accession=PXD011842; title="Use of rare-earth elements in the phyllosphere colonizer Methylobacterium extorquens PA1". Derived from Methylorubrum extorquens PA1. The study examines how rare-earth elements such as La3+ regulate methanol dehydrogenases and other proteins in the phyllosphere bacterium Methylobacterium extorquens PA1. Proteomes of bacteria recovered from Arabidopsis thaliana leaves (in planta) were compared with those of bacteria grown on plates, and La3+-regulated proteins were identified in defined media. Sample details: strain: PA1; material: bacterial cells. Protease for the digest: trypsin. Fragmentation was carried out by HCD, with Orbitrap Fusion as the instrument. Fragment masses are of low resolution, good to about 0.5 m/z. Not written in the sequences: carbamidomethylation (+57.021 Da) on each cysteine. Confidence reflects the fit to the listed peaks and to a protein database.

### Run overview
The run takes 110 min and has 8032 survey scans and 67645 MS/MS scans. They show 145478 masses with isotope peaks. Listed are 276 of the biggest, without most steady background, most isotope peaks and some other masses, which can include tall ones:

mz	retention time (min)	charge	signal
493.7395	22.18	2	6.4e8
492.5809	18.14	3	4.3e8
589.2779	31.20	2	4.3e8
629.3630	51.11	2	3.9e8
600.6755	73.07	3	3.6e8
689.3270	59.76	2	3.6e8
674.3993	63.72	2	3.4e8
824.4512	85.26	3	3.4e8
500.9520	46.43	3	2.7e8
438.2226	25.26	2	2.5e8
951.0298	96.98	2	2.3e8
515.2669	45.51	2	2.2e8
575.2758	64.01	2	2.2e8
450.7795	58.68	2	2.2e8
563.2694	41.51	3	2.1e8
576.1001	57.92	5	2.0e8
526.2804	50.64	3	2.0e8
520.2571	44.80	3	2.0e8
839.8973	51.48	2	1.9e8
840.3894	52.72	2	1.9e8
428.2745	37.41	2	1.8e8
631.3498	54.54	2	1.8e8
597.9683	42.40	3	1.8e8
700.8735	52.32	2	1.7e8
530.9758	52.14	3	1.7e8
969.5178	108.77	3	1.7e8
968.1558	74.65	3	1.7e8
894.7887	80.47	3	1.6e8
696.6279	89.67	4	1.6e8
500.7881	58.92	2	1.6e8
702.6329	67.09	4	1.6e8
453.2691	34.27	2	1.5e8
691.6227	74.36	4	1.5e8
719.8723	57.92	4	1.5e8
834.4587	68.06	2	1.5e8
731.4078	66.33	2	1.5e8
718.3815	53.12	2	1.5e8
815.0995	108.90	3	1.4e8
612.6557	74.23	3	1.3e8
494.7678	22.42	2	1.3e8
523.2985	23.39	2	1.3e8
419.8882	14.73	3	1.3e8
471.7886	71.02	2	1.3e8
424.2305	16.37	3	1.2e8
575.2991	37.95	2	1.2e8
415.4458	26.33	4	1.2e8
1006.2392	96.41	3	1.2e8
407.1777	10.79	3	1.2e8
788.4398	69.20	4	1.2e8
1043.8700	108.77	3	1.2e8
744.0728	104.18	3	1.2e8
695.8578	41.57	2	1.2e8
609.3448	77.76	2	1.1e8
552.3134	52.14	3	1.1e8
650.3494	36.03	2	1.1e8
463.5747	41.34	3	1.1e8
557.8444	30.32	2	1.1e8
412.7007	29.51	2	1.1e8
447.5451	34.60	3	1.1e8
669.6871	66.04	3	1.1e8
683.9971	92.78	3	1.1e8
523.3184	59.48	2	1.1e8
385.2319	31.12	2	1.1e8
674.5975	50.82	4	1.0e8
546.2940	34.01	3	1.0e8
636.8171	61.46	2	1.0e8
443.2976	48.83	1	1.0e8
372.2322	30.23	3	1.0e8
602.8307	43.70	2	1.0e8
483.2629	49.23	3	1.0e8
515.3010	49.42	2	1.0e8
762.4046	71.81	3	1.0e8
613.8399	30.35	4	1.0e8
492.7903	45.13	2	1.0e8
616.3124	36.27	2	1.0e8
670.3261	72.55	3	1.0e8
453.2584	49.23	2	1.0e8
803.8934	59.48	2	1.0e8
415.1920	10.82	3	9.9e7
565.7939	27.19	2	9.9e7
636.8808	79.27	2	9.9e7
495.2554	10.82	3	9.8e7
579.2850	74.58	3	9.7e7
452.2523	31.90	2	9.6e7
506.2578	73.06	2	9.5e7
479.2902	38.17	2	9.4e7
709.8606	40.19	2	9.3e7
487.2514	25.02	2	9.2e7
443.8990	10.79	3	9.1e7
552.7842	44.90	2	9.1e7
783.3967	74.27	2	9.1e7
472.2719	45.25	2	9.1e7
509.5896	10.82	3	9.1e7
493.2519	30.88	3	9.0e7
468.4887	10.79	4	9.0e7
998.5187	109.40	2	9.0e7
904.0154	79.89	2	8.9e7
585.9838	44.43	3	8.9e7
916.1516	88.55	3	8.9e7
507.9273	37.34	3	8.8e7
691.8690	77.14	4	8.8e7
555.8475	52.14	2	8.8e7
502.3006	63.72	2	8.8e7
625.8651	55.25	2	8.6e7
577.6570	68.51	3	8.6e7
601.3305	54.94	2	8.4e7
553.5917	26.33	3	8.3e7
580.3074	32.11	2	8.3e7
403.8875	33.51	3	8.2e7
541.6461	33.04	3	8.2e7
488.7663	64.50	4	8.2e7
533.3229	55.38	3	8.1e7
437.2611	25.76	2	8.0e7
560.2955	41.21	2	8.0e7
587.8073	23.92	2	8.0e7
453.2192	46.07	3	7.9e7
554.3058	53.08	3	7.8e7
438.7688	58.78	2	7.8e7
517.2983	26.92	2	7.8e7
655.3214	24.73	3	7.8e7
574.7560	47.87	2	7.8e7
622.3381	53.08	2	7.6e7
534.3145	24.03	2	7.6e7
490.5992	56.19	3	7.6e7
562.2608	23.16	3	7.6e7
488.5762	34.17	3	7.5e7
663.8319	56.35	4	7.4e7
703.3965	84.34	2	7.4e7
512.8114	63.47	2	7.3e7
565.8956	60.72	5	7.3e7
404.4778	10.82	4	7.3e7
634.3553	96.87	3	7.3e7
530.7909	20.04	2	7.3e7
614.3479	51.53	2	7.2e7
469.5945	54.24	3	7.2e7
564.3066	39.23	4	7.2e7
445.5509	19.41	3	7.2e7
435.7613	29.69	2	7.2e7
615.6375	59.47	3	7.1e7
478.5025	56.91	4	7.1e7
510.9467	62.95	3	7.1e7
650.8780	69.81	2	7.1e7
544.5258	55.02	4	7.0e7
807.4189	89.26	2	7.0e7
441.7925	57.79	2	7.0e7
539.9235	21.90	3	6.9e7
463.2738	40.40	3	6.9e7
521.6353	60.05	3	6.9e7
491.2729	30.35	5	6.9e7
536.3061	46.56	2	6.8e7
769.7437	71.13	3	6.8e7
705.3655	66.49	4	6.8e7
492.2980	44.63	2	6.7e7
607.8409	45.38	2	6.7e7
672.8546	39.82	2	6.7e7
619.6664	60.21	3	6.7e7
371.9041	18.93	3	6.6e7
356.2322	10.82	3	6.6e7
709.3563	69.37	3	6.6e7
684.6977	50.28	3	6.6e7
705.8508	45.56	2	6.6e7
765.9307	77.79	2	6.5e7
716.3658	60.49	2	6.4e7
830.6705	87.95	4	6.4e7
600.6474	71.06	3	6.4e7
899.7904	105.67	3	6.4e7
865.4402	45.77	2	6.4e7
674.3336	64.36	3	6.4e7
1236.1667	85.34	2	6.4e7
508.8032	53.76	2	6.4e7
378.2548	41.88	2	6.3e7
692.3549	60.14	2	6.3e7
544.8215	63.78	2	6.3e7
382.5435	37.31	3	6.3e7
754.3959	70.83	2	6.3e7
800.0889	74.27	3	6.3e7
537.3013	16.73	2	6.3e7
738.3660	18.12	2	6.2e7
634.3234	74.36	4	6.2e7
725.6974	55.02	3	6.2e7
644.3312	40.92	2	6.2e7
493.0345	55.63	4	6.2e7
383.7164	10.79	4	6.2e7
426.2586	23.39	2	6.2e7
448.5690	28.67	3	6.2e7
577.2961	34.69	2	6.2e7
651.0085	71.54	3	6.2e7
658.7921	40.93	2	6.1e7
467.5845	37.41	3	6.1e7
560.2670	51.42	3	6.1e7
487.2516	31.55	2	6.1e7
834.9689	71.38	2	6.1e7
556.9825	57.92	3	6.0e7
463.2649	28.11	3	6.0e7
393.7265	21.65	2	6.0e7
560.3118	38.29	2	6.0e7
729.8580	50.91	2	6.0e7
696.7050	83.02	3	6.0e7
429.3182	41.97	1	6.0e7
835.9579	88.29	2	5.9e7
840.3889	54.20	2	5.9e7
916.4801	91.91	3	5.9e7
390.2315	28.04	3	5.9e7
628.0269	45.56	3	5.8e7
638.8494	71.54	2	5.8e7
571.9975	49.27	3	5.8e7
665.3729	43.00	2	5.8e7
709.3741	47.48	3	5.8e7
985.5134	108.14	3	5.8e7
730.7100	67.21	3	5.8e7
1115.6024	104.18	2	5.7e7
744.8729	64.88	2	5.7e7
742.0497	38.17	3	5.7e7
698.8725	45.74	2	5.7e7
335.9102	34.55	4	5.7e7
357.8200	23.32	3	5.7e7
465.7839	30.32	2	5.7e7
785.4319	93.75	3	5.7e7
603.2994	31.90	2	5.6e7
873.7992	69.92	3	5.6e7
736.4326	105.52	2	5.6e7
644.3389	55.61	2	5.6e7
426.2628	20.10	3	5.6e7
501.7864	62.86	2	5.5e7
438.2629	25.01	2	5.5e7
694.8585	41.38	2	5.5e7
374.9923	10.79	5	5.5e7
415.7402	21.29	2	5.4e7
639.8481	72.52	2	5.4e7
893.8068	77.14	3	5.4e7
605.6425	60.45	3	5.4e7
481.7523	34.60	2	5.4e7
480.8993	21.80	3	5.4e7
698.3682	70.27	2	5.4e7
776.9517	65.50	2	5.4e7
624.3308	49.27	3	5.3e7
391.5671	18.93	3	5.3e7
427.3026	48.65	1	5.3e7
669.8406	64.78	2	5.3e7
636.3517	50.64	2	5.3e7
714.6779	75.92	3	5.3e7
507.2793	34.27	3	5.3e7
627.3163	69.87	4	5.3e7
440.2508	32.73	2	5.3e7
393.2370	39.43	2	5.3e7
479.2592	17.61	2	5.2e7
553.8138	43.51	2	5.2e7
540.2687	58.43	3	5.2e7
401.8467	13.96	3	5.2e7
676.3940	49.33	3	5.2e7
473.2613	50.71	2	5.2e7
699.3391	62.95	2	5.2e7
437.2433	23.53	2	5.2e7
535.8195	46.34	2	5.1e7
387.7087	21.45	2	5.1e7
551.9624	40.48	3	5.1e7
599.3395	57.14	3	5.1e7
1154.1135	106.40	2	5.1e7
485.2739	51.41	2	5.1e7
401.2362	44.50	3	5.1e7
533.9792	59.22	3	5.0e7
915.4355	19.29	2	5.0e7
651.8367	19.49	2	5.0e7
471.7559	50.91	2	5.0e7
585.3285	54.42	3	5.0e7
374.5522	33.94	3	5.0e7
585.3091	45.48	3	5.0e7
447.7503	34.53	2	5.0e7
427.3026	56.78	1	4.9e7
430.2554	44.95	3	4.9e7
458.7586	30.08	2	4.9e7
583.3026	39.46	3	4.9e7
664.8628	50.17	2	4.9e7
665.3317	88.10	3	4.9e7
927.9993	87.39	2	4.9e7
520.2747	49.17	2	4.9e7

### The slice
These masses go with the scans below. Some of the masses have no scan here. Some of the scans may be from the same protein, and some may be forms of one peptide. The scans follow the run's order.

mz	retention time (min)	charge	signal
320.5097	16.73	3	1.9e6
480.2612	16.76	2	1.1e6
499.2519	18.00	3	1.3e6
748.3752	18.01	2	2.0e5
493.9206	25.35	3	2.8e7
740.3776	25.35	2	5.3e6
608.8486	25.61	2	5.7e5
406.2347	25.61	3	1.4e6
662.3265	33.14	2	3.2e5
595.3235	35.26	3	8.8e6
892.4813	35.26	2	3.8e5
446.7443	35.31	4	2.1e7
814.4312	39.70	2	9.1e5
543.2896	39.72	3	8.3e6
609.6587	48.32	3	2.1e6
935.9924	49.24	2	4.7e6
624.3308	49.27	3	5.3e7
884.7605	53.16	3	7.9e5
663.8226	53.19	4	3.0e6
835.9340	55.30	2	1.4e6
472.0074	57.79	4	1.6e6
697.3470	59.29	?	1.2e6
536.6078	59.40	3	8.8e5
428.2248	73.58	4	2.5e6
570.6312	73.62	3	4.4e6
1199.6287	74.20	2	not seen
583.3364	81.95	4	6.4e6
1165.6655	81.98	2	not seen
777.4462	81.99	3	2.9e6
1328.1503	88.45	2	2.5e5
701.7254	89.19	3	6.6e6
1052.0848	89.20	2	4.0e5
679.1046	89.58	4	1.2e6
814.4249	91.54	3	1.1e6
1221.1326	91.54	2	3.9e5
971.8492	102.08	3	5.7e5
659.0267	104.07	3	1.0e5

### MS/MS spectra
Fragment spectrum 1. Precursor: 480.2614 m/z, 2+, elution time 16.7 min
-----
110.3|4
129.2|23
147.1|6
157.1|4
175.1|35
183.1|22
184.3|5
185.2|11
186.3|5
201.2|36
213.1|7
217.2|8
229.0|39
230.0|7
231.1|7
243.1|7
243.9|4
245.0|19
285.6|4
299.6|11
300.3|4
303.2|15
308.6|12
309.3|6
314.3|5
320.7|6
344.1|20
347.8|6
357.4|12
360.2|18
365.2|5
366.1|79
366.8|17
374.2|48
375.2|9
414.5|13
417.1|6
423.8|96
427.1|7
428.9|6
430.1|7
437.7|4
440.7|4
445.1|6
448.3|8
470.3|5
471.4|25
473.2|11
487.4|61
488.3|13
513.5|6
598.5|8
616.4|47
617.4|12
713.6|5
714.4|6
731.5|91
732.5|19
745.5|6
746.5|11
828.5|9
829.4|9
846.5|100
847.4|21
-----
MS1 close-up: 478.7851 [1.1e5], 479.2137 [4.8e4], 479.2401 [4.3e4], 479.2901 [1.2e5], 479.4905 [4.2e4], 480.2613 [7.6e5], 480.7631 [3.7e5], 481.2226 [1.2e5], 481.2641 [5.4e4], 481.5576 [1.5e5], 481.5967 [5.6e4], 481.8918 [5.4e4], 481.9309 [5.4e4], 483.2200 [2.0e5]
Assigned peaks: y1 +R = 175.1 | y2 +K = 303.2 | y3 +A = 374.2 | y4 +L = 487.4 | y5 +E = 616.4 | y6 +D = 731.5 | y6++ = 366.1 | y7 +D = 846.5 | y7++ = 423.8 | b2 +ID = 229.0 | b3 +D = 344.1 | b4 +E = 473.2 | y1-H2O = 157.1 | y4-NH3 = 470.3 | y5-H2O = 598.5 | y6-NH3 = 714.4 | y7-H2O = 828.5 | y7-NH3 = 829.4 | a2 = 201.2 | a4 = 445.1 | precursor-H2O++ = 471.4 | y3 M+1 = 375.2 | y4 M+1 = 488.3 | y5 M+1 = 617.4 | y6 M+1 = 732.5 | y7 M+1 = 847.4
ID: IDDELAKR (secure, 99%)

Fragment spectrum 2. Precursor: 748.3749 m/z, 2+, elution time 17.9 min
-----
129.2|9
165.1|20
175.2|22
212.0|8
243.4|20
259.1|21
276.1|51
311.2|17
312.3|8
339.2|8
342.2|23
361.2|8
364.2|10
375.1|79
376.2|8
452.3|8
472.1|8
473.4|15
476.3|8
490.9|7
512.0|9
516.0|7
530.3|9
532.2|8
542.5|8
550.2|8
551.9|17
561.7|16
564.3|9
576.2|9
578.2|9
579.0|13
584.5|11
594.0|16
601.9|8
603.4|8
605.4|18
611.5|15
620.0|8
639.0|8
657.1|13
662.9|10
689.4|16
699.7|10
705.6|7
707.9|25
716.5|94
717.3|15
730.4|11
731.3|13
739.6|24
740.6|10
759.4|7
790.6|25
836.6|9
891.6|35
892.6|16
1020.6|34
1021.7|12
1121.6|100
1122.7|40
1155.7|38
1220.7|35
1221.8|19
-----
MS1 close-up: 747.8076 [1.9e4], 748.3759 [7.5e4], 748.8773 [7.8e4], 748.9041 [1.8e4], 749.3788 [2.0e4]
Assigned peaks: y1 +R = 175.2 | y4 +GLK = 473.4 | y6 +SE = 689.4 | y7 +T = 790.6 | y8 +T = 891.6 | y9 +E = 1020.6 | y10 +T = 1121.6 | y11 +V = 1220.7 | b2 +M(ox)Q = 276.1 | b3 +V = 375.1 | b4 +T = 476.3 | b5 +E = 605.4 | y5-H2O = 584.5 | y11-H2O++ = 601.9 | b2-NH3 = 259.1 | precursor-H2O++ = 739.6 | b3 M+1 = 376.2 | y8 M+1 = 892.6 | y9 M+1 = 1021.7 | y10 M+1 = 1122.7 | y11 M+1 = 1221.8
ID: M(ox)QVTETTSEGLKR (secure, 99%)

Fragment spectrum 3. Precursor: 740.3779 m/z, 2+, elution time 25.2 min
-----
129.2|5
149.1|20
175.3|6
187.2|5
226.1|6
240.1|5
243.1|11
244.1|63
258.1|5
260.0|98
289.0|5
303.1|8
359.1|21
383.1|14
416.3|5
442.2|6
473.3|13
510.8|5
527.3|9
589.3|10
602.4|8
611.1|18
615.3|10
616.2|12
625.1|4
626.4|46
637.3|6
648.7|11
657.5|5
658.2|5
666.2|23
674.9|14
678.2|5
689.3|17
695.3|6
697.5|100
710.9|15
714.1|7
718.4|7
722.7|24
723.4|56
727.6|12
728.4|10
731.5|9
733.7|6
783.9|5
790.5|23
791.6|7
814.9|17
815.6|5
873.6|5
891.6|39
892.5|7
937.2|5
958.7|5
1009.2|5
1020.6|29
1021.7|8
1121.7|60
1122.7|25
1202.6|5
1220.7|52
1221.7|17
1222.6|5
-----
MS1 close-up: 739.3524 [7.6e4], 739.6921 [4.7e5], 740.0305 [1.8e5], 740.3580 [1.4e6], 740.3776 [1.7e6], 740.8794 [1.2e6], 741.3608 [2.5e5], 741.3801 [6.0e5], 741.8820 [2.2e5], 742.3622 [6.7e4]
Relative to scan 2, the neutral mass is about 15.99 Da lighter. Shared peaks include that scan's y1, y4, y6, y7, y8, y9, y10 and y11. Shifted by that mass: scan 2's b2 to 260.0, b3 to 359.1, b5 to 589.3.
Assigned peaks: y1 +R = 175.3 | y3 +LK = 416.3 | y4 +G = 473.3 | y5 +E = 602.4 | y6 +S = 689.3 | y7 +T = 790.5 | y8 +T = 891.6 | y9 +E = 1020.6 | y9++ = 510.8 | y10 +T = 1121.7 | y11 +V = 1220.7 | y11++ = 611.1 | y12++ +Q = 674.9 | b2 +MQ = 260.0 | b3 +V = 359.1 | b5 +TE = 589.3 | y8-H2O = 873.6 | y11-H2O = 1202.6 | b2-NH3 = 243.1 | b4-H2O = 442.2 | precursor-H2O++ = 731.5 | y7 M+1 = 791.6 | y8 M+1 = 892.5 | y9 M+1 = 1021.7 | y10 M+1 = 1122.7 | y11 M+1 = 1221.7
ID: MQVTETTSEGLKR (secure, 99%)

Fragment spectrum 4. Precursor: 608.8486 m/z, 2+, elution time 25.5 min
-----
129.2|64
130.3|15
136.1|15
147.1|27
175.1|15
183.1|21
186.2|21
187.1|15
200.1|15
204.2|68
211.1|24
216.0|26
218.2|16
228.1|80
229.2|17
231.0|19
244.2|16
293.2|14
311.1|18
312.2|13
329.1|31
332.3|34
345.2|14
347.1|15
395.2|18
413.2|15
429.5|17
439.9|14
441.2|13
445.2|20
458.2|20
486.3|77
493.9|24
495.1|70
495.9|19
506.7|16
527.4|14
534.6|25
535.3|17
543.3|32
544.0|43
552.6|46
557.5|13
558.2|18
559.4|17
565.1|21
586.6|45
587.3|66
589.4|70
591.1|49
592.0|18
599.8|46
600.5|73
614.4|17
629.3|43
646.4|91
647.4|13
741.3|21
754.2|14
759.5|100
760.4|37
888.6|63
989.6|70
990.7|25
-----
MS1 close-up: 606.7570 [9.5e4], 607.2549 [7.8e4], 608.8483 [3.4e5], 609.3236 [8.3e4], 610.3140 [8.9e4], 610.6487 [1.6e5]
Assigned peaks: y1 +K = 147.1 | y2 +G = 204.2 | y3 +K = 332.3 | y6 +SNI = 646.4 | y7 +L = 759.5 | y8 +E = 888.6 | y9 +T = 989.6 | y10++ +N = 552.6 | b2 +LN = 228.1 | b3 +T = 329.1 | b4 +E = 458.2 | y1-H2O = 129.2 | y2-H2O = 186.2 | b2-NH3 = 211.1 | b3-H2O = 311.1 | b4-NH3 = 441.2 | a2 = 200.1 | precursor-H2O++ = 599.8 | y6 M+1 = 647.4 | y7 M+1 = 760.4 | y9 M+1 = 990.7
ID: LNTELSNIKGK (secure, 99%)

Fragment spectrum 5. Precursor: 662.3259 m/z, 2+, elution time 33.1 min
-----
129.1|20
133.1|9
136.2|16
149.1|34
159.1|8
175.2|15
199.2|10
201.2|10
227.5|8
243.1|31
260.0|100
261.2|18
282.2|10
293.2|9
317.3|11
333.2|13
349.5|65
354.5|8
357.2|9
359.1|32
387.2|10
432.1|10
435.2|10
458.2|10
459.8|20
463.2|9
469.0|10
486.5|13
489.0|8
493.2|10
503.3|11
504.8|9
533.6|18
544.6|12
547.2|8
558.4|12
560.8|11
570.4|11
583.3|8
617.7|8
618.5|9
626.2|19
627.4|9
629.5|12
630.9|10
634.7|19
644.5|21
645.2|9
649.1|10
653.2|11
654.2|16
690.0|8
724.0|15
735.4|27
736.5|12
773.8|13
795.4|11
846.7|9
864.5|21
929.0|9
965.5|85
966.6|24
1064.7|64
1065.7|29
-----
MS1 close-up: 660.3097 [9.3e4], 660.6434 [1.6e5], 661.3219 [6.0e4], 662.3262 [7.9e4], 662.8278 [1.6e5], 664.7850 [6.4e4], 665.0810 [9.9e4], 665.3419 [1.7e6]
Against scan 3, this peptide measures about 156.10 Da lighter. Shared peaks include scan 3's b3. Shifted by that mass: scan 3's y4 to 317.3 (y3 here), y8 to 735.4 (y7 here), y9 to 864.5 (y8 here), y10 to 965.5 (y9 here), y11 to 1064.7 (y10 here).
Assigned peaks: y3 +GLK = 317.3 | y7 = 735.4 | y8 +E = 864.5 | y9 +T = 965.5 | y10 +V = 1064.7 | b3 +MQV = 359.1 | y1-H2O = 129.1 | b2-NH3 = 243.1 | b2 or y2 = 260.0 | precursor-H2O++ = 653.2 | y7 M+1 = 736.5 | y9 M+1 = 966.6 | y10 M+1 = 1065.7
ID: MQVTETTSEGLK (secure, 99%)

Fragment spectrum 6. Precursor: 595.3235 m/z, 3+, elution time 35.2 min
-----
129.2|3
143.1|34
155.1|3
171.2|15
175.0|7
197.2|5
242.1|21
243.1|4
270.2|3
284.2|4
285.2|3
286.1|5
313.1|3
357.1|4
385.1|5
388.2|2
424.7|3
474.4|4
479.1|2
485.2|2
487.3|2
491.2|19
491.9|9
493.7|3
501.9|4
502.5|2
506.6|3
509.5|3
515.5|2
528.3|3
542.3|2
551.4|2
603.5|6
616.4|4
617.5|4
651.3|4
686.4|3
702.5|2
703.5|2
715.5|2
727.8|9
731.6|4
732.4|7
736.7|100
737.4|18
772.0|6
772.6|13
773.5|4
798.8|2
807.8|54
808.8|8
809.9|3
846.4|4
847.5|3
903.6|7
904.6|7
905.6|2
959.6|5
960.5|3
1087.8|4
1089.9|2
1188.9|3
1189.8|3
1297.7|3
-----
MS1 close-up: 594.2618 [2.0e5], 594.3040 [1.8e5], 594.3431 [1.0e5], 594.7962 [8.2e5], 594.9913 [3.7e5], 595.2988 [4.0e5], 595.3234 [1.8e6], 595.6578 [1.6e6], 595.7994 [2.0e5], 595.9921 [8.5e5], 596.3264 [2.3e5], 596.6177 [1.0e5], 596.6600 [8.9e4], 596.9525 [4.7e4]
Compared with scan 1, the neutral mass is about 824.44 Da heavier. Recurring here: scan 1's y1, y4, y5 and y7. Shifted by that mass: scan 1's b4 to 1297.7 (b13 here).
Assigned peaks: y1 +R = 175.0 | y4 +LAK = 487.3 | y5 +E = 616.4 | y7 +DD = 846.4 | y8 +I = 959.6 | y13++ = 736.7 | y13+++ = 491.2 | y14++ +A = 772.0 | y15++ +A = 807.8 | b2 +AV = 171.2 | b3 +A = 242.1 | b4 +A = 313.1 | b13 = 1297.7 | a2 = 143.1 | y13-H2O++ or y13-NH3++ = 727.8 | y8 M+1 = 960.5
ID: AVAAPGETKIDDELAKR (secure, 99%)

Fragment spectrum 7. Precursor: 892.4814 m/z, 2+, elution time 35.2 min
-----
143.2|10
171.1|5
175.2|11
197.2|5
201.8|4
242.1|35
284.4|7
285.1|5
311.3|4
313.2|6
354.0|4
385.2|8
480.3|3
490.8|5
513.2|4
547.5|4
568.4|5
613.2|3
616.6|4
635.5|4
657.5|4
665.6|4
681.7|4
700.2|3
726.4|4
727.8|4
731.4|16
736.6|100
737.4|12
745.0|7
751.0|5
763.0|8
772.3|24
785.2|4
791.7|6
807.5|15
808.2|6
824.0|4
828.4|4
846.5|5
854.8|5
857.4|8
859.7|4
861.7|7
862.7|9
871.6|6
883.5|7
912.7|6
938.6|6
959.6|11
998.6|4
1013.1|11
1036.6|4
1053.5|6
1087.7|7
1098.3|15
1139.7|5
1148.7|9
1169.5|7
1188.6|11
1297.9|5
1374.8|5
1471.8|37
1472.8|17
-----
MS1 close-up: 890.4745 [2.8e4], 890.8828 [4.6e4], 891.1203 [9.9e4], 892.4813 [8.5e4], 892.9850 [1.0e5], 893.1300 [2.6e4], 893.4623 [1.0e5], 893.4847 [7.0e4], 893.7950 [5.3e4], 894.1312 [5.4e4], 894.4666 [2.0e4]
The same neutral mass as scan 6, at another charge and at about the same time. The peaks in common include scan 6's b2, b3, b4, y1, y7, y8, y13++ and y14++.
Assigned peaks: y1 +R = 175.2 | y6 = 731.4 | y7 +D = 846.5 | y8 +I = 959.6 | y8++ = 480.3 | y9 +K = 1087.7 | y10 +T = 1188.6 | y12 +GE = 1374.8 | y13 +P = 1471.8 | y13++ = 736.6 | y14++ +A = 772.3 | y16++ +VA = 857.4 | b2 +AV = 171.1 | b3 +A = 242.1 | b4 +A = 313.2 | b10 = 938.6 | b11 +D = 1053.5 | y7-H2O = 828.4 | b11-NH3 = 1036.6 | a2 = 143.2 | a7 = 568.4 | b9-H2O or y15++ = 807.5 | precursor-H2O++ = 883.5 | y13 M+1 = 1472.8
ID: AVAAPGETKIDDELAKR (secure, 99%)

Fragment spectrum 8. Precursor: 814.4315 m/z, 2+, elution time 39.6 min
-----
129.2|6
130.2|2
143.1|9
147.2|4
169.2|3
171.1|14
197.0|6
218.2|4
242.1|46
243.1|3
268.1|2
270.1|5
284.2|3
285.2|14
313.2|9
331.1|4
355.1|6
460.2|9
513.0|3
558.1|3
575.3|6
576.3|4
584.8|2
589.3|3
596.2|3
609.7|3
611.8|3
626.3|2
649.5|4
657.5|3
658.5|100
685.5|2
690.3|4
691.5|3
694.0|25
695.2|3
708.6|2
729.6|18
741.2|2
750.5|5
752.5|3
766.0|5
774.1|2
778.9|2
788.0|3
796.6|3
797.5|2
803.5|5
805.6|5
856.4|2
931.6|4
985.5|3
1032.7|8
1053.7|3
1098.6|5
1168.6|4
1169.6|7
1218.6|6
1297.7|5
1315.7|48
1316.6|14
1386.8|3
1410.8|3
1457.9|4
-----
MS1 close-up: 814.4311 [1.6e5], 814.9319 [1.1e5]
Against scan 7, this peptide measures about 156.10 Da lighter. Recurring here: scan 7's b2, b3, b4 and b11. Shifted by that mass: scan 7's y6 to 575.3 (y5 here), y7 to 690.3 (y6 here), y8 to 803.5 (y7 here), y9 to 931.6 (y8 here), y10 to 1032.7 (y9 here).
Assigned peaks: y1 +K = 147.2 | y2 +A = 218.2 | y3 +L = 331.1 | y4 +E = 460.2 | y5 +D = 575.3 | y6 +D = 690.3 | y7 +I = 803.5 | y8 +K = 931.6 | y9 +T = 1032.7 | y11 +GE = 1218.6 | y12 +P = 1315.7 | y12++ = 658.5 | y13 +A = 1386.8 | y13++ = 694.0 | y14 +A = 1457.9 | y14++ = 729.6 | b2 +AV = 171.1 | b3 +A = 242.1 | b4 +A = 313.2 | b7 +PGE = 596.2 | b11 = 1053.7 | b12 +D = 1168.6 | b14 +EL = 1410.8 | y1-H2O = 129.2 | a2 = 143.1 | a4 = 285.2 | precursor-H2O++ = 805.6 | y12 M+1 = 1316.6
ID: AVAAPGETKIDDELAK (secure, 99%)

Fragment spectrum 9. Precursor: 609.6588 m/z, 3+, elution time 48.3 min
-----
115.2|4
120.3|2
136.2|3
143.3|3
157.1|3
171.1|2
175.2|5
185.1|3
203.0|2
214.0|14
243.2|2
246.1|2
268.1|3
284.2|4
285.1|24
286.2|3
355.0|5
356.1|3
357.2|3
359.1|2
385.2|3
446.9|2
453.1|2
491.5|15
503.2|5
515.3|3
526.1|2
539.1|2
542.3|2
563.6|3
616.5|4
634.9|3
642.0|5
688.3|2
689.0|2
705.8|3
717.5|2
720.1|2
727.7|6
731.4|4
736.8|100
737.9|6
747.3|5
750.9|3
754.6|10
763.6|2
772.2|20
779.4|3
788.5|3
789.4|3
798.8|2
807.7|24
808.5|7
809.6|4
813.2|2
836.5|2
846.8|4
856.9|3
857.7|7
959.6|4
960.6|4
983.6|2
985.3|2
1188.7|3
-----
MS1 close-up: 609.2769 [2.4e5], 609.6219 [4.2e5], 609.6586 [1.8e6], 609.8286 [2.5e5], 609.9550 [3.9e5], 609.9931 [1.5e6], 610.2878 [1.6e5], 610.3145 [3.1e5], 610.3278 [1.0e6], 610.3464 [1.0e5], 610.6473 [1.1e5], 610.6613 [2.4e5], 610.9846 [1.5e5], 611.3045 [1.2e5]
Relative to scan 6, the neutral mass is about 43.01 Da heavier. Recurring here: that scan's y1, y5, y8, y13++, y14++ and y15++. Moved by the same mass: scan 6's b2 to 214.0, b3 to 285.1.
Assigned peaks: y1 +R = 175.2 | y5 = 616.5 | y6 +D = 731.4 | y8 +ID = 959.6 | y10 +TK = 1188.7 | y13++ +PGE = 736.8 | y14++ +A = 772.2 | y15++ +A = 807.7 | b1 +(carb)-A = 115.2 | b2 +V = 214.0 | b3 +A = 285.1 | b10++ or y13+++ = 491.5
ID: (carb)-AVAAPGETKIDDELAKR (probable, 85%); alternatively another sequence or form (outside chance, 15%)

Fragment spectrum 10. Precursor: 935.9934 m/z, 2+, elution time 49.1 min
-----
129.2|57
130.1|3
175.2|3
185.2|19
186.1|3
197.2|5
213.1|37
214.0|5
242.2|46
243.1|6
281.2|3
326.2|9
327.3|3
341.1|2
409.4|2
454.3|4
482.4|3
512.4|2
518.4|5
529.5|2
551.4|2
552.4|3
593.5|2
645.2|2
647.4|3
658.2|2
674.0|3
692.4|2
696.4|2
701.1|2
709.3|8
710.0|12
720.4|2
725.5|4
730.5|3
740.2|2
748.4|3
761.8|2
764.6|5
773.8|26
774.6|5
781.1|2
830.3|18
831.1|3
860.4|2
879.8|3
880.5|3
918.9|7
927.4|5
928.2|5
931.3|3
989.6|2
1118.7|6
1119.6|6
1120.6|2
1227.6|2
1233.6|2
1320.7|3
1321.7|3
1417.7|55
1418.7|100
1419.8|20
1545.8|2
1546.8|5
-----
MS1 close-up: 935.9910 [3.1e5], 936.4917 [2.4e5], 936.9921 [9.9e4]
Assigned peaks: y1 +R = 175.2 | y4 +TLE = 518.4 | y5 +E = 647.4 | y7 +VN = 860.4 | y8 +E = 989.6 | y9 +E = 1118.7 | y10 +D = 1233.6 | y11 +S = 1320.7 | y12 +P = 1417.7 | y13 +K = 1545.8 | y13++ = 773.8 | y14++ +L = 830.3 | b2 +LV = 213.1 | b3 +L = 326.2 | b4 +K = 454.3 | b5 +P = 551.4 | a2 = 185.2 | a7 = 725.5 | y11 M+1 = 1321.7
ID: LVLKPSDEEVNETLER (secure, 99%)

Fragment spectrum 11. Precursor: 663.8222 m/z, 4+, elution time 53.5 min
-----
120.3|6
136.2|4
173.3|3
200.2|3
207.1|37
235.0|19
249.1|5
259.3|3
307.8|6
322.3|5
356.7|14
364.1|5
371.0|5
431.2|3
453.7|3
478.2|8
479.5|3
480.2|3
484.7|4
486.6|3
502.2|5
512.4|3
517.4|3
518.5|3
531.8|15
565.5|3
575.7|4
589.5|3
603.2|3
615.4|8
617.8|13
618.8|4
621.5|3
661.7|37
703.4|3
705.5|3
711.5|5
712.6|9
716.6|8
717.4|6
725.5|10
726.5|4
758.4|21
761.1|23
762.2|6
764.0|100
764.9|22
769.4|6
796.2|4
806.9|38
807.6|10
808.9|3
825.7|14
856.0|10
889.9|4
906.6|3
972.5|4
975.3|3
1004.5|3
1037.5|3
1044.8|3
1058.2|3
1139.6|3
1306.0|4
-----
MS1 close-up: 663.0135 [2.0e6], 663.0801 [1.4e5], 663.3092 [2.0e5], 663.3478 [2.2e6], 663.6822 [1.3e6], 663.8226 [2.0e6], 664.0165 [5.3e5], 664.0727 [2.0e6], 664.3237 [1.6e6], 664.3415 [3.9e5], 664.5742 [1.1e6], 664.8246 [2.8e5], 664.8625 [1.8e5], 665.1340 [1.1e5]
Assigned peaks: y4 = 478.2 | y8 = 906.6 | y9++ +R = 531.8 | y11++ +GD = 617.8 | y12++ +S = 661.7 | y13++ +Q = 725.5 | y14++ +A = 761.1 | y15++ +E = 825.7 | y21+++ = 764.0 | y22+++ +E = 806.9 | y23+++ +F = 856.0 | b2 +SF = 235.0 | b3 +E = 364.1 | a2 = 207.1 | imm. F = 120.3
ID: SFEPREEGAEAQSGDRVTIDFVGR (secure, 99%)

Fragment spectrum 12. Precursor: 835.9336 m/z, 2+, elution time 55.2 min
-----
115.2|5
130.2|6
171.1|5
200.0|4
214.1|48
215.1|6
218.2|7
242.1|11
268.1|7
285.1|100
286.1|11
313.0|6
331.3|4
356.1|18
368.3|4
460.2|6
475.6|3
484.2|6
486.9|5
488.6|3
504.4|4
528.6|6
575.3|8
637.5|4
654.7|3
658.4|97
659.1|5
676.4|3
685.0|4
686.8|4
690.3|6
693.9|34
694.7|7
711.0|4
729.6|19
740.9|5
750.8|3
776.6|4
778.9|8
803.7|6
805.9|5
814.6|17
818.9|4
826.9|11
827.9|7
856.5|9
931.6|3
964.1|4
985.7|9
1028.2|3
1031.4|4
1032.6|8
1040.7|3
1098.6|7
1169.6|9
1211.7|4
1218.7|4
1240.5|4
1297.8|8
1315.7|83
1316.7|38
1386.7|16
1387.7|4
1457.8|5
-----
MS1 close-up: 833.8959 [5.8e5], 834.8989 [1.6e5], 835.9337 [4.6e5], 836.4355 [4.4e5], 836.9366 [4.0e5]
Against scan 8, the neutral mass is about 43.00 Da heavier. Shared peaks include that scan's y9, y11, y12, y12++, y13, y13++, y14 and y14++. Shifted by that mass: that scan's b2 to 214.1, b3 to 285.1, b4 to 356.1, b12 to 1211.7.
Assigned peaks: y2 +AK = 218.2 | y3 +L = 331.3 | y4 +E = 460.2 | y5 +D = 575.3 | y6 +D = 690.3 | y8 +KI = 931.6 | y9 +T = 1032.6 | y11 +GE = 1218.7 | y12 +P = 1315.7 | y12++ = 658.4 | y13 +A = 1386.7 | y13++ = 693.9 | y14 +A = 1457.8 | y14++ = 729.6 | y15++ +V = 778.9 | b1 +(carb)-A = 115.2 | b2 +V = 214.1 | b3 +A = 285.1 | b4 +A = 356.1 | b12 = 1211.7 | y1-NH3 = 130.2 | precursor-H2O++ = 826.9 | y12 M+1 = 1316.7 | y13 M+1 = 1387.7
ID: (carb)-AVAAPGETKIDDELAK (probable, 90%)

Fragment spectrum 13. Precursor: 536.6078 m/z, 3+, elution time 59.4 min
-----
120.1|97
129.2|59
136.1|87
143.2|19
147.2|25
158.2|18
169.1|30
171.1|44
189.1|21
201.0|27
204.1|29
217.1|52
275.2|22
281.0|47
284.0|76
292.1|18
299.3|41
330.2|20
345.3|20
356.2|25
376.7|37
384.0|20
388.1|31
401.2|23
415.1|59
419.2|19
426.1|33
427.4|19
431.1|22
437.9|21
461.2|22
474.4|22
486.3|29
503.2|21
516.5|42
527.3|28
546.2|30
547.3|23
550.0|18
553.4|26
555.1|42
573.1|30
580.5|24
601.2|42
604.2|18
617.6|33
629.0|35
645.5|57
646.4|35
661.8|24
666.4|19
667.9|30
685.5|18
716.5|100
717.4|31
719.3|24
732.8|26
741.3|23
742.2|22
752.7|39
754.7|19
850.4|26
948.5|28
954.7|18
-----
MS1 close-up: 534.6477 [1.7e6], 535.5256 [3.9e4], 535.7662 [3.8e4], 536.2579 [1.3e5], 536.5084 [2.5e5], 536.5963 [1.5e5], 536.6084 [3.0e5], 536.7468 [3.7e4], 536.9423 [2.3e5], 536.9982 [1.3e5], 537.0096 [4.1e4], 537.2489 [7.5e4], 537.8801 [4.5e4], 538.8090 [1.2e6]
Assigned peaks: y1 +K = 147.2 | y2 +G = 204.1 | y3 +A = 275.2 | y4 +L = 388.1 | y5 +Q = 516.5 | y7 +AE = 716.5 | y13++ = 719.3 | y14++ +A = 754.7 | b2 +VA = 171.1 | b4 +FP = 415.1 | b5 +A = 486.3 | b6 +D = 601.2 | b8-H2O++ = 437.9 | a2 = 143.2 | y6 or y12++ = 645.5 | imm. F = 120.1 | imm. Y = 136.1 | y7 M+1 = 717.4
ID: VAFPADYQAEQLAGK (secure, 99%)

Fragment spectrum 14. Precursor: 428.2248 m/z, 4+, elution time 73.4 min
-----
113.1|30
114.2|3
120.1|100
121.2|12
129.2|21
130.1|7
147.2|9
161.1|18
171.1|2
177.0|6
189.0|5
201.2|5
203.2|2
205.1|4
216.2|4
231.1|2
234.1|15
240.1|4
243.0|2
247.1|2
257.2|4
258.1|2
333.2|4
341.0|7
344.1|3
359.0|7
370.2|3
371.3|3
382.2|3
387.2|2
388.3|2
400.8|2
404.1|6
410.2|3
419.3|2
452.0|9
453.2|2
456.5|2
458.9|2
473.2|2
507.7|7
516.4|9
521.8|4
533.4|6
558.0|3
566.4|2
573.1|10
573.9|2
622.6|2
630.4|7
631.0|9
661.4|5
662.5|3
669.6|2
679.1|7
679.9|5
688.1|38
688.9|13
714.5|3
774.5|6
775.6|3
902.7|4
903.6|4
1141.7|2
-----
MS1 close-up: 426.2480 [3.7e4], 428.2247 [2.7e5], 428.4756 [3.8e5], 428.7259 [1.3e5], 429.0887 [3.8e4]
Assigned peaks: y1 +K = 147.2 | y2 +S = 234.1 | y3 +V = 333.2 | y4 +A = 404.1 | y5 +E = 533.4 | y6 +K = 661.4 | y7 +L = 774.5 | y8 +K = 902.7 | y8++ = 452.0 | y10++ +LE = 573.1 | y11++ +D = 630.4 | y12++ +D = 688.1 | b2 +FG = 205.1 | y1-H2O = 129.2 | y2-H2O = 216.2 | a2 = 177.0 | y9++ or b9-H2O++ = 516.4 | imm. F = 120.1 | y6 M+1 = 662.5 | y7 M+1 = 775.6
ID: FGMDDLEKLKEAVSK (secure, 99%)

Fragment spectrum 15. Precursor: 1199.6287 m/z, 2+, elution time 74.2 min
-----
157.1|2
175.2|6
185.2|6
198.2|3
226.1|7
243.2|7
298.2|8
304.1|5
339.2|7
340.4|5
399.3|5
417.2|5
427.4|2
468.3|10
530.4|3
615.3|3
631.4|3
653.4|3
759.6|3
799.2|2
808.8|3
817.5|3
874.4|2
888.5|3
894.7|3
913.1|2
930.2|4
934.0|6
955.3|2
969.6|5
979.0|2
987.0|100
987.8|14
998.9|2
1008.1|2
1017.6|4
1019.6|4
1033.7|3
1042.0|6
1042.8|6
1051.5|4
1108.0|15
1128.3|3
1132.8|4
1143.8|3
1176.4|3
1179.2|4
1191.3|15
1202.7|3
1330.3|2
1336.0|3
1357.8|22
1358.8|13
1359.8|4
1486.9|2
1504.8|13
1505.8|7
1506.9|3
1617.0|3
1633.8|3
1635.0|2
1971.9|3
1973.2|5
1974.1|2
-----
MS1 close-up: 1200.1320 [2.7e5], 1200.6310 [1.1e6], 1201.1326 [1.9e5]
Assigned peaks: y1 +R = 175.2 | y2 +E = 304.1 | y3 +I = 417.2 | y4 +I = 530.4 | y5 +T = 631.4 | y6 +Q = 759.6 | y7 +E = 888.5 | y8 +E = 1017.6 | y11 +PKD = 1357.8 | y12 +F = 1504.8 | y13 +E = 1633.8 | y13++ = 817.5 | y16++ +PQI = 987.0 | y18++ +LE = 1108.0 | b2 +LA = 185.2 | b3 +L = 298.2 | b4 +E = 427.4 | b8 = 894.7 | y12-H2O = 1486.9 | y11 M+1 = 1358.8 | y12 M+1 = 1505.8
ID: LALEPQIEFPKDEEQTIIER (secure, 99%)

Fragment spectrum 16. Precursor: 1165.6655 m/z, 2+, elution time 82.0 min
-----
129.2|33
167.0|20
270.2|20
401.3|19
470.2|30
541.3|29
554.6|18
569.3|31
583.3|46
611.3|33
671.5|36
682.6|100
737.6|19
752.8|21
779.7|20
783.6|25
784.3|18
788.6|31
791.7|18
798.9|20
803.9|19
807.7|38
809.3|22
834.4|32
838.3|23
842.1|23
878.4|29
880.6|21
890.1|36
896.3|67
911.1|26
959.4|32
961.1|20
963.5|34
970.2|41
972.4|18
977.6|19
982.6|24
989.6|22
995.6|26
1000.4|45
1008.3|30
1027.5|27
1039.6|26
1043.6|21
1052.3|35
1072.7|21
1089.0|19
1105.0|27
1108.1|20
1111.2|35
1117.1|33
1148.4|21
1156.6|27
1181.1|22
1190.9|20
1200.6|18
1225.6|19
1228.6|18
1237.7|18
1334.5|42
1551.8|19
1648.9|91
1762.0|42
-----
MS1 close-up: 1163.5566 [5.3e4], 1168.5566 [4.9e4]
Assigned peaks: y14 = 1551.8 | y15 +P = 1648.9 | y16 +L = 1762.0 | y19++ +LEV = 1052.3 | b4 = 470.2 | b5 +V = 569.3 | b6 +L = 682.6 | b7 +P = 779.7 | y1-H2O = 129.2 | b11-H2O = 1237.7 | a5 = 541.3 | b9-H2O or y18++ = 995.6 | precursor-H2O++ = 1156.6
ID: VKLEVLPSFELADLSDVSIKK (probable, 90%)

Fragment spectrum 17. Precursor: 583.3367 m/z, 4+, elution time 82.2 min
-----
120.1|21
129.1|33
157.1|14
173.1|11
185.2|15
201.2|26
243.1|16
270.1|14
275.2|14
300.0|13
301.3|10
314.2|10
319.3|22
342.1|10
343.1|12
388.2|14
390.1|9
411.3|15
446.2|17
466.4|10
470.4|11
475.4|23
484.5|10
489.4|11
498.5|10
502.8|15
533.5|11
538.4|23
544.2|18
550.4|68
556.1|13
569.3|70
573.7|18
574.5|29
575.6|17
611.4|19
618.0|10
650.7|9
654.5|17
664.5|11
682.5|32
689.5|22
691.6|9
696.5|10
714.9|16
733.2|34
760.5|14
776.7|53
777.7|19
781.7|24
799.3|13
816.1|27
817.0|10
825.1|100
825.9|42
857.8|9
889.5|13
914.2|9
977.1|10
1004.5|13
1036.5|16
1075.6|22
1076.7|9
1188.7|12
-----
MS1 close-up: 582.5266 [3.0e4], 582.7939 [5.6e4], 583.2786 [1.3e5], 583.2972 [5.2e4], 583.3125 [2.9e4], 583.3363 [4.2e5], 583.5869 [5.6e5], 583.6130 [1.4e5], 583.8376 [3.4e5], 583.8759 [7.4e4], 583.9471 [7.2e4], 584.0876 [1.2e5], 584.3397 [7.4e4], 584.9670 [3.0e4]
The same neutral mass as scan 16, at another charge and at about the same time. Shared peaks include scan 16's b4, b5 and b6.
Assigned peaks: y2 +KK = 275.2 | y3 +I = 388.2 | y4 +S = 475.4 | y5 +V = 574.5 | y6 +D = 689.5 | y8 +LS = 889.5 | y9 +D = 1004.5 | y9++ = 502.8 | y10 +A = 1075.6 | y10++ = 538.4 | y11 +L = 1188.7 | y13++ +FE = 733.2 | y14++ +S = 776.7 | y15++ +P = 825.1 | y15+++ = 550.4 | b4 = 470.4 | b5 +V = 569.3 | b6 +L = 682.5 | y1-H2O = 129.1 | y15-H2O++ = 816.1 | a6 = 654.5 | imm. F = 120.1 | y10 M+1 = 1076.7
ID: VKLEVLPSFELADLSDVSIKK (secure, 99%)

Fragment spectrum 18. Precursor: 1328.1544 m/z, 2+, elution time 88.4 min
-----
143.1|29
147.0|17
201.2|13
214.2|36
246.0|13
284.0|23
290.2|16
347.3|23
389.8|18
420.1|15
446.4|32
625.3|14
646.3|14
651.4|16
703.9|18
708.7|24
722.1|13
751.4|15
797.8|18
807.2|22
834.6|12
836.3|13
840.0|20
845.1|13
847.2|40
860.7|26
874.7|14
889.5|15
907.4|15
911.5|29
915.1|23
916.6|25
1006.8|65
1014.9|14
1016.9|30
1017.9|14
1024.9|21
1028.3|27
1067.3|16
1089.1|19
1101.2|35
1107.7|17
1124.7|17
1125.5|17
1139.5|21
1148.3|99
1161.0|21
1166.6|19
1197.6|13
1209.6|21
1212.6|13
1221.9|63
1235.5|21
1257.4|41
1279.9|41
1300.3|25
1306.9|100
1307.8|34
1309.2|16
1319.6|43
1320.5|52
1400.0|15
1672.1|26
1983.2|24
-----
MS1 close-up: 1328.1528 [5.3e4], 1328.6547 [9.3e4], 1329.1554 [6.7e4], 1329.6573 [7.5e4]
Assigned peaks: y1 +K = 147.0 | y3 +TV = 347.3 | y4 +V = 446.4 | y6 +FD = 708.7 | y12 = 1279.9 | y21++ = 1148.3 | y22++ +F = 1221.9 | y23++ +A = 1257.4 | b1 +(carb)-V = 143.1 | b2 +A = 214.2 | b16++ = 874.7 | a10 = 1107.7 | y18++ or b9 = 1006.8 | precursor-H2O++ = 1319.6
ID: (carb)-VAFPADYQAEQLAGKDAEFDVTVK (probable, 90%)

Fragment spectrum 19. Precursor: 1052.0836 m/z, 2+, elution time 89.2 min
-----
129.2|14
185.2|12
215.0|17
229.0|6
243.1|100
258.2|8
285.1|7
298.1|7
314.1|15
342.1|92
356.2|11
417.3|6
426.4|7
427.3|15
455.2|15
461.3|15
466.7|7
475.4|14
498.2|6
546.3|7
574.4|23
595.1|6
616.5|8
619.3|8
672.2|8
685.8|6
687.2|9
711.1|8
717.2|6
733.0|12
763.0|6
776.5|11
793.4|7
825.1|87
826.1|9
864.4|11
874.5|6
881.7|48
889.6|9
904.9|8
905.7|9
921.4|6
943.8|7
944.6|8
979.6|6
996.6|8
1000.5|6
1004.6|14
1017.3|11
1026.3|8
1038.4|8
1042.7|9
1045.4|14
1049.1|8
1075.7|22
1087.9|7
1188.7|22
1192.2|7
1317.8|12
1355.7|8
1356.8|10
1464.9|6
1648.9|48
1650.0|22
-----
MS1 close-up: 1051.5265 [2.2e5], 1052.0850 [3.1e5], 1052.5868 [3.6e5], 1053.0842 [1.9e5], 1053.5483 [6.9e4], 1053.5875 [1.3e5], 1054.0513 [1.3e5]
Relative to scan 16, this peptide measures about 227.16 Da lighter. Shared peaks include that scan's y15. Moved by the same mass: that scan's b4 to 243.1 (b2 here), b5 to 342.1 (b3 here), b6 to 455.2 (b4 here).
Assigned peaks: y4 = 475.4 | y5 +V = 574.4 | y7 +SD = 776.5 | y8 +L = 889.6 | y9 +D = 1004.6 | y10 +A = 1075.7 | y11 +L = 1188.7 | y11++ = 595.1 | y12 +E = 1317.8 | y13 +F = 1464.9 | y13++ = 733.0 | y15 +PS = 1648.9 | y15++ = 825.1 | y16++ +L = 881.7 | b2 +LE = 243.1 | b3 +V = 342.1 | b4 +L = 455.2 | y1-H2O = 129.2 | y2-NH3 = 258.2 | a2 = 215.0 | a3 = 314.1 | a4 = 427.3 | a9 = 1000.5 | y15 M+1 = 1650.0
ID: LEVLPSFELADLSDVSIKK (secure, 99%)

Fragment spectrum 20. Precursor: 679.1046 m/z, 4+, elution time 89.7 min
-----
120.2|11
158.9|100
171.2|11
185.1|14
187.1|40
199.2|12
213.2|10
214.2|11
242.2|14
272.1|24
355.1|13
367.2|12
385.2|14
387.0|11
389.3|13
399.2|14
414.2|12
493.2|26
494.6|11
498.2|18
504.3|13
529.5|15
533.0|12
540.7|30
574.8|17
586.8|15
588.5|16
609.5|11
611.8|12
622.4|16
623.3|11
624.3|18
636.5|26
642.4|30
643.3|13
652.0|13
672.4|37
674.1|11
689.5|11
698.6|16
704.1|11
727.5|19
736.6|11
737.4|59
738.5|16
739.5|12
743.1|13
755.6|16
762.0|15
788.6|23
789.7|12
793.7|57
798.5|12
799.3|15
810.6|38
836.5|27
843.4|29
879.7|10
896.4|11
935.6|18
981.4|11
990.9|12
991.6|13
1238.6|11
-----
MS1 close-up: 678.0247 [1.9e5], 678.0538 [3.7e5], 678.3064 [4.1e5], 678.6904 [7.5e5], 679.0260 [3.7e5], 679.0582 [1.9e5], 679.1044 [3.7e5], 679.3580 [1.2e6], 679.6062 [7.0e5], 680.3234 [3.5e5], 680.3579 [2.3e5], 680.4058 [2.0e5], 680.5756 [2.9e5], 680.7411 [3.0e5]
Assigned peaks: y5 = 588.5 | y6 +T = 689.5 | y7 +V = 788.6 | y11++ = 636.5 | y12++ +A = 672.4 | y13++ +E = 736.6 | y14++ +N = 793.7 | y17++ +NAV = 935.6 | y17+++ = 624.3 | b2 +SV = 187.1 | b4 +MA = 389.3 | b5 +D = 504.3 | y7 M+1 = 789.7
ID: SVMADVLQNAVNEANQQIVTDKGLR (secure, 99%)

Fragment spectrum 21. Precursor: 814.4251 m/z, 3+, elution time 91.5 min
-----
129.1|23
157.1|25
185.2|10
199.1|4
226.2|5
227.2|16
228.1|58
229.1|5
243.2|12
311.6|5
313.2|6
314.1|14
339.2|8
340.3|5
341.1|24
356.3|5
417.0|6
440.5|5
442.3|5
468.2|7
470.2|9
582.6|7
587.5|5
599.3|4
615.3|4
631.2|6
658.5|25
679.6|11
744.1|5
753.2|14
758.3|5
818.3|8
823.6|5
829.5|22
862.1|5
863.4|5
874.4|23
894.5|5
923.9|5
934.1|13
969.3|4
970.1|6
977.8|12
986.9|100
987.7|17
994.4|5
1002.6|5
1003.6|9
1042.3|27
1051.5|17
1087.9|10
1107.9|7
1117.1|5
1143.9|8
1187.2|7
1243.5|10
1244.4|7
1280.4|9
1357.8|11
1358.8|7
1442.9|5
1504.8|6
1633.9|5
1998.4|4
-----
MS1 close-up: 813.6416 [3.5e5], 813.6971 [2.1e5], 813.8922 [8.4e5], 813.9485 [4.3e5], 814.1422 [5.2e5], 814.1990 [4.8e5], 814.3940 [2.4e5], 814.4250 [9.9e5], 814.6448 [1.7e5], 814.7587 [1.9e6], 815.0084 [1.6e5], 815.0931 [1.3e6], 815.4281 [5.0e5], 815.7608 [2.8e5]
Relative to scan 15, this peptide measures about 43.01 Da heavier. The peaks in common include scan 15's y11, y12, y13 and y16++. Moved by the same mass: that scan's b2 to 228.1, b3 to 341.1, b4 to 470.2.
Assigned peaks: y11 = 1357.8 | y11++ = 679.6 | y12 +F = 1504.8 | y12++ = 753.2 | y13 +E = 1633.9 | y14++ +I = 874.4 | y16++ +PQ = 986.9 | y17++ +E = 1051.5 | b1 +(carb)-L = 157.1 | b2 +A = 228.1 | b3 +L = 341.1 | b4 +E = 470.2 | y10-NH3 = 1243.5 | y12-H2O++ = 744.1 | a1 = 129.1 | a3 = 313.2 | a4 = 442.3 | y16-H2O++ or y16-NH3++ = 977.8 | y17-H2O++ or y17-NH3++ = 1042.3 | y10-NH3 M+1 = 1244.4 | y11 M+1 = 1358.8
ID: (carb)-LALEPQIEFPKDEEQTIIER (probable, 85%); alternatively another sequence or form (outside chance, 15%)

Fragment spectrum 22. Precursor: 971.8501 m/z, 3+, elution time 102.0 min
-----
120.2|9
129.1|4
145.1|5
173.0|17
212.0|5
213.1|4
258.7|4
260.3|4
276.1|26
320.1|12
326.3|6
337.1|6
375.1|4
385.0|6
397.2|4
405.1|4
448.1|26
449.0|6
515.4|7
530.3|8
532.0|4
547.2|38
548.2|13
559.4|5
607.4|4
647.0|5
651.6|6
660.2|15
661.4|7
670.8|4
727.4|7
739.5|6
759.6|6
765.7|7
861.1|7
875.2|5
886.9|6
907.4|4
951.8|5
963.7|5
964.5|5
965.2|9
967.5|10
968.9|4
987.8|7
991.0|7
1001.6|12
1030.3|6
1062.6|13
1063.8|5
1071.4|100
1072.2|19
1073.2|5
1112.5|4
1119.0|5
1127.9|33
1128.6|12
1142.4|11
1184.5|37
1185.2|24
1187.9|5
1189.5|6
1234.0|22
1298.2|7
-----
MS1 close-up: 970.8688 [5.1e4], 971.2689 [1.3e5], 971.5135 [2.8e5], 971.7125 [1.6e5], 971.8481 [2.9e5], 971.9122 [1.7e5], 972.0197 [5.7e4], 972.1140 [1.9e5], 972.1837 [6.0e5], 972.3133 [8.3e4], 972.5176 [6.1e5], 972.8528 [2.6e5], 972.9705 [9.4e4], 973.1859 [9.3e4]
Assigned peaks: y5 = 559.4 | y19++ = 1071.4 | y20++ +L = 1127.9 | y22++ +VL = 1234.0 | b1 +(carb)-E = 173.0 | b2 +F = 320.1 | b3 +Q = 448.1 | b4 +V = 547.2 | b5 +L = 660.2 | y1-H2O = 129.1 | a1 = 145.1 | b10 or y21++ = 1184.5 | imm. F = 120.2 | b3 M+1 = 449.0 | b4 M+1 = 548.2 | b5 M+1 = 661.4
ID: (carb)-EFQVLLPANELEDRLNTELSNIKGK (uncertain, 40%); alternatively another sequence or form (uncertain, 60%)

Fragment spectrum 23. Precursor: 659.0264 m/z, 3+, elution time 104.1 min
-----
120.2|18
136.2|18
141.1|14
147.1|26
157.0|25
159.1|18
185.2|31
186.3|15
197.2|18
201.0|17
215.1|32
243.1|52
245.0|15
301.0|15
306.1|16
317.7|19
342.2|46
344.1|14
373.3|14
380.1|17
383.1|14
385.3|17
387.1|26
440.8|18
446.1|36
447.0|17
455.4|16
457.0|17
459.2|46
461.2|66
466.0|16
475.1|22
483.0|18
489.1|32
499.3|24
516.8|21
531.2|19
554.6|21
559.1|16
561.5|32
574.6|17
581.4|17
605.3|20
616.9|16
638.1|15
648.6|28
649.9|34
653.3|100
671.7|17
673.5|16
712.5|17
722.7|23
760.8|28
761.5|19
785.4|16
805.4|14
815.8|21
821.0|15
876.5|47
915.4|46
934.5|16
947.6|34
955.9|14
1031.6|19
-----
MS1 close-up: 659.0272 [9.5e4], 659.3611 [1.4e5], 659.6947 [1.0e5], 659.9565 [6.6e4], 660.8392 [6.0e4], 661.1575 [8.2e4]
Compared with scan 19, the neutral mass is about 128.10 Da lighter. Shared peaks include that scan's b2, b3 and b4. Shifted by that mass, divided by the ion's charge: scan 19's y5 to 446.1 (y4 here), y8 to 761.5 (y7 here), y9 to 876.5 (y8 here), y10 to 947.6 (y9 here), y11++ to 531.2 (y10++ here).
Assigned peaks: y1 +K = 147.1 | y4 +VSI = 446.1 | y5 +D = 561.5 | y7 +LS = 761.5 | y8 +D = 876.5 | y9 +A = 947.6 | y10++ +L = 531.2 | y13++ +SFE = 712.5 | y14++ +P = 760.8 | b2 +LE = 243.1 | b3 +V = 342.2 | b4 +L = 455.4 | a2 = 215.1 | b8 or b17++ = 915.4 | precursor-H2O+++ = 653.3 | imm. F = 120.2
ID: LEVLPSFELADLSDVSIK (secure, 99%)

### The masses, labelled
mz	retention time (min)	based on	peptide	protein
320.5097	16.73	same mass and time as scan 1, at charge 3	IDDELAKR	tig
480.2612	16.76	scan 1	IDDELAKR	tig
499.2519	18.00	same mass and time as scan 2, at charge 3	M(ox)QVTETTSEGLKR	tig
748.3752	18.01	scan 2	M(ox)QVTETTSEGLKR	tig
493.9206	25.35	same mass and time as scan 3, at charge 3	MQVTETTSEGLKR	tig
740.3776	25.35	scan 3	MQVTETTSEGLKR	tig
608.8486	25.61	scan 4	LNTELSNIKGK	tig
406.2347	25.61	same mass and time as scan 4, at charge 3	LNTELSNIKGK	tig
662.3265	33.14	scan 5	MQVTETTSEGLK	tig
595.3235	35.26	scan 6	AVAAPGETKIDDELAKR	tig
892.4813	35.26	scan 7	AVAAPGETKIDDELAKR	tig
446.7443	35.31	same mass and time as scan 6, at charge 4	AVAAPGETKIDDELAKR	tig
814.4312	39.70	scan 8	AVAAPGETKIDDELAK	tig
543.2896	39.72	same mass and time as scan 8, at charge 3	AVAAPGETKIDDELAK	tig
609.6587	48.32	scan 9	(carb)-AVAAPGETKIDDELAKR	tig
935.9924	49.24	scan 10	LVLKPSDEEVNETLER	tig
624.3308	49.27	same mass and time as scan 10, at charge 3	LVLKPSDEEVNETLER	tig
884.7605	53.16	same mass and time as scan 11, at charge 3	SFEPREEGAEAQSGDRVTIDFVGR	tig
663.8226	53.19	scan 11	SFEPREEGAEAQSGDRVTIDFVGR	tig
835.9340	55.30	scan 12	(carb)-AVAAPGETKIDDELAK	tig
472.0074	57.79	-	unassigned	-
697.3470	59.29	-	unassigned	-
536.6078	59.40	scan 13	VAFPADYQAEQLAGK	tig
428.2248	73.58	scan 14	FGMDDLEKLKEAVSK	tig
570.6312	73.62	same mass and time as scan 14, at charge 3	FGMDDLEKLKEAVSK	tig
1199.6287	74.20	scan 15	LALEPQIEFPKDEEQTIIER	tig
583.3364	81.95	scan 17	VKLEVLPSFELADLSDVSIKK	tig
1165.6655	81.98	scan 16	VKLEVLPSFELADLSDVSIKK	tig
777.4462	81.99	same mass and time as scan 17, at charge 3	VKLEVLPSFELADLSDVSIKK	tig
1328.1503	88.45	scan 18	(carb)-VAFPADYQAEQLAGKDAEFDVTVK	tig
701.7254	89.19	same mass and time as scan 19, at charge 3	LEVLPSFELADLSDVSIKK	tig
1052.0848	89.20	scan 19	LEVLPSFELADLSDVSIKK	tig
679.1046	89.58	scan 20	SVMADVLQNAVNEANQQIVTDKGLR	tig
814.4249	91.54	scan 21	(carb)-LALEPQIEFPKDEEQTIIER	tig
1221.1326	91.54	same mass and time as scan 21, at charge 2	(carb)-LALEPQIEFPKDEEQTIIER	tig
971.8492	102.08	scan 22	(carb)-EFQVLLPANELEDRLNTELSNIKGK (only a guess)	tig, if the peptide is right
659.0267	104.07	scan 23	LEVLPSFELADLSDVSIK	tig

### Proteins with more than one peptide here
- Scans 1, 2, 3, 4, 5, 6, 7, 8, 9, 10, 11, 12, 13, 14, 15, 16, 17, 18, 19, 20, 21 and 23: 16 peptides of Trigger factor (tig, A9W5F4, Methylorubrum extorquens). These scans cover residues 1-13, 28-38, 61-105, 117-153, 160-183 and 227-282 of its 478 residues. Scan 22 may belong here too.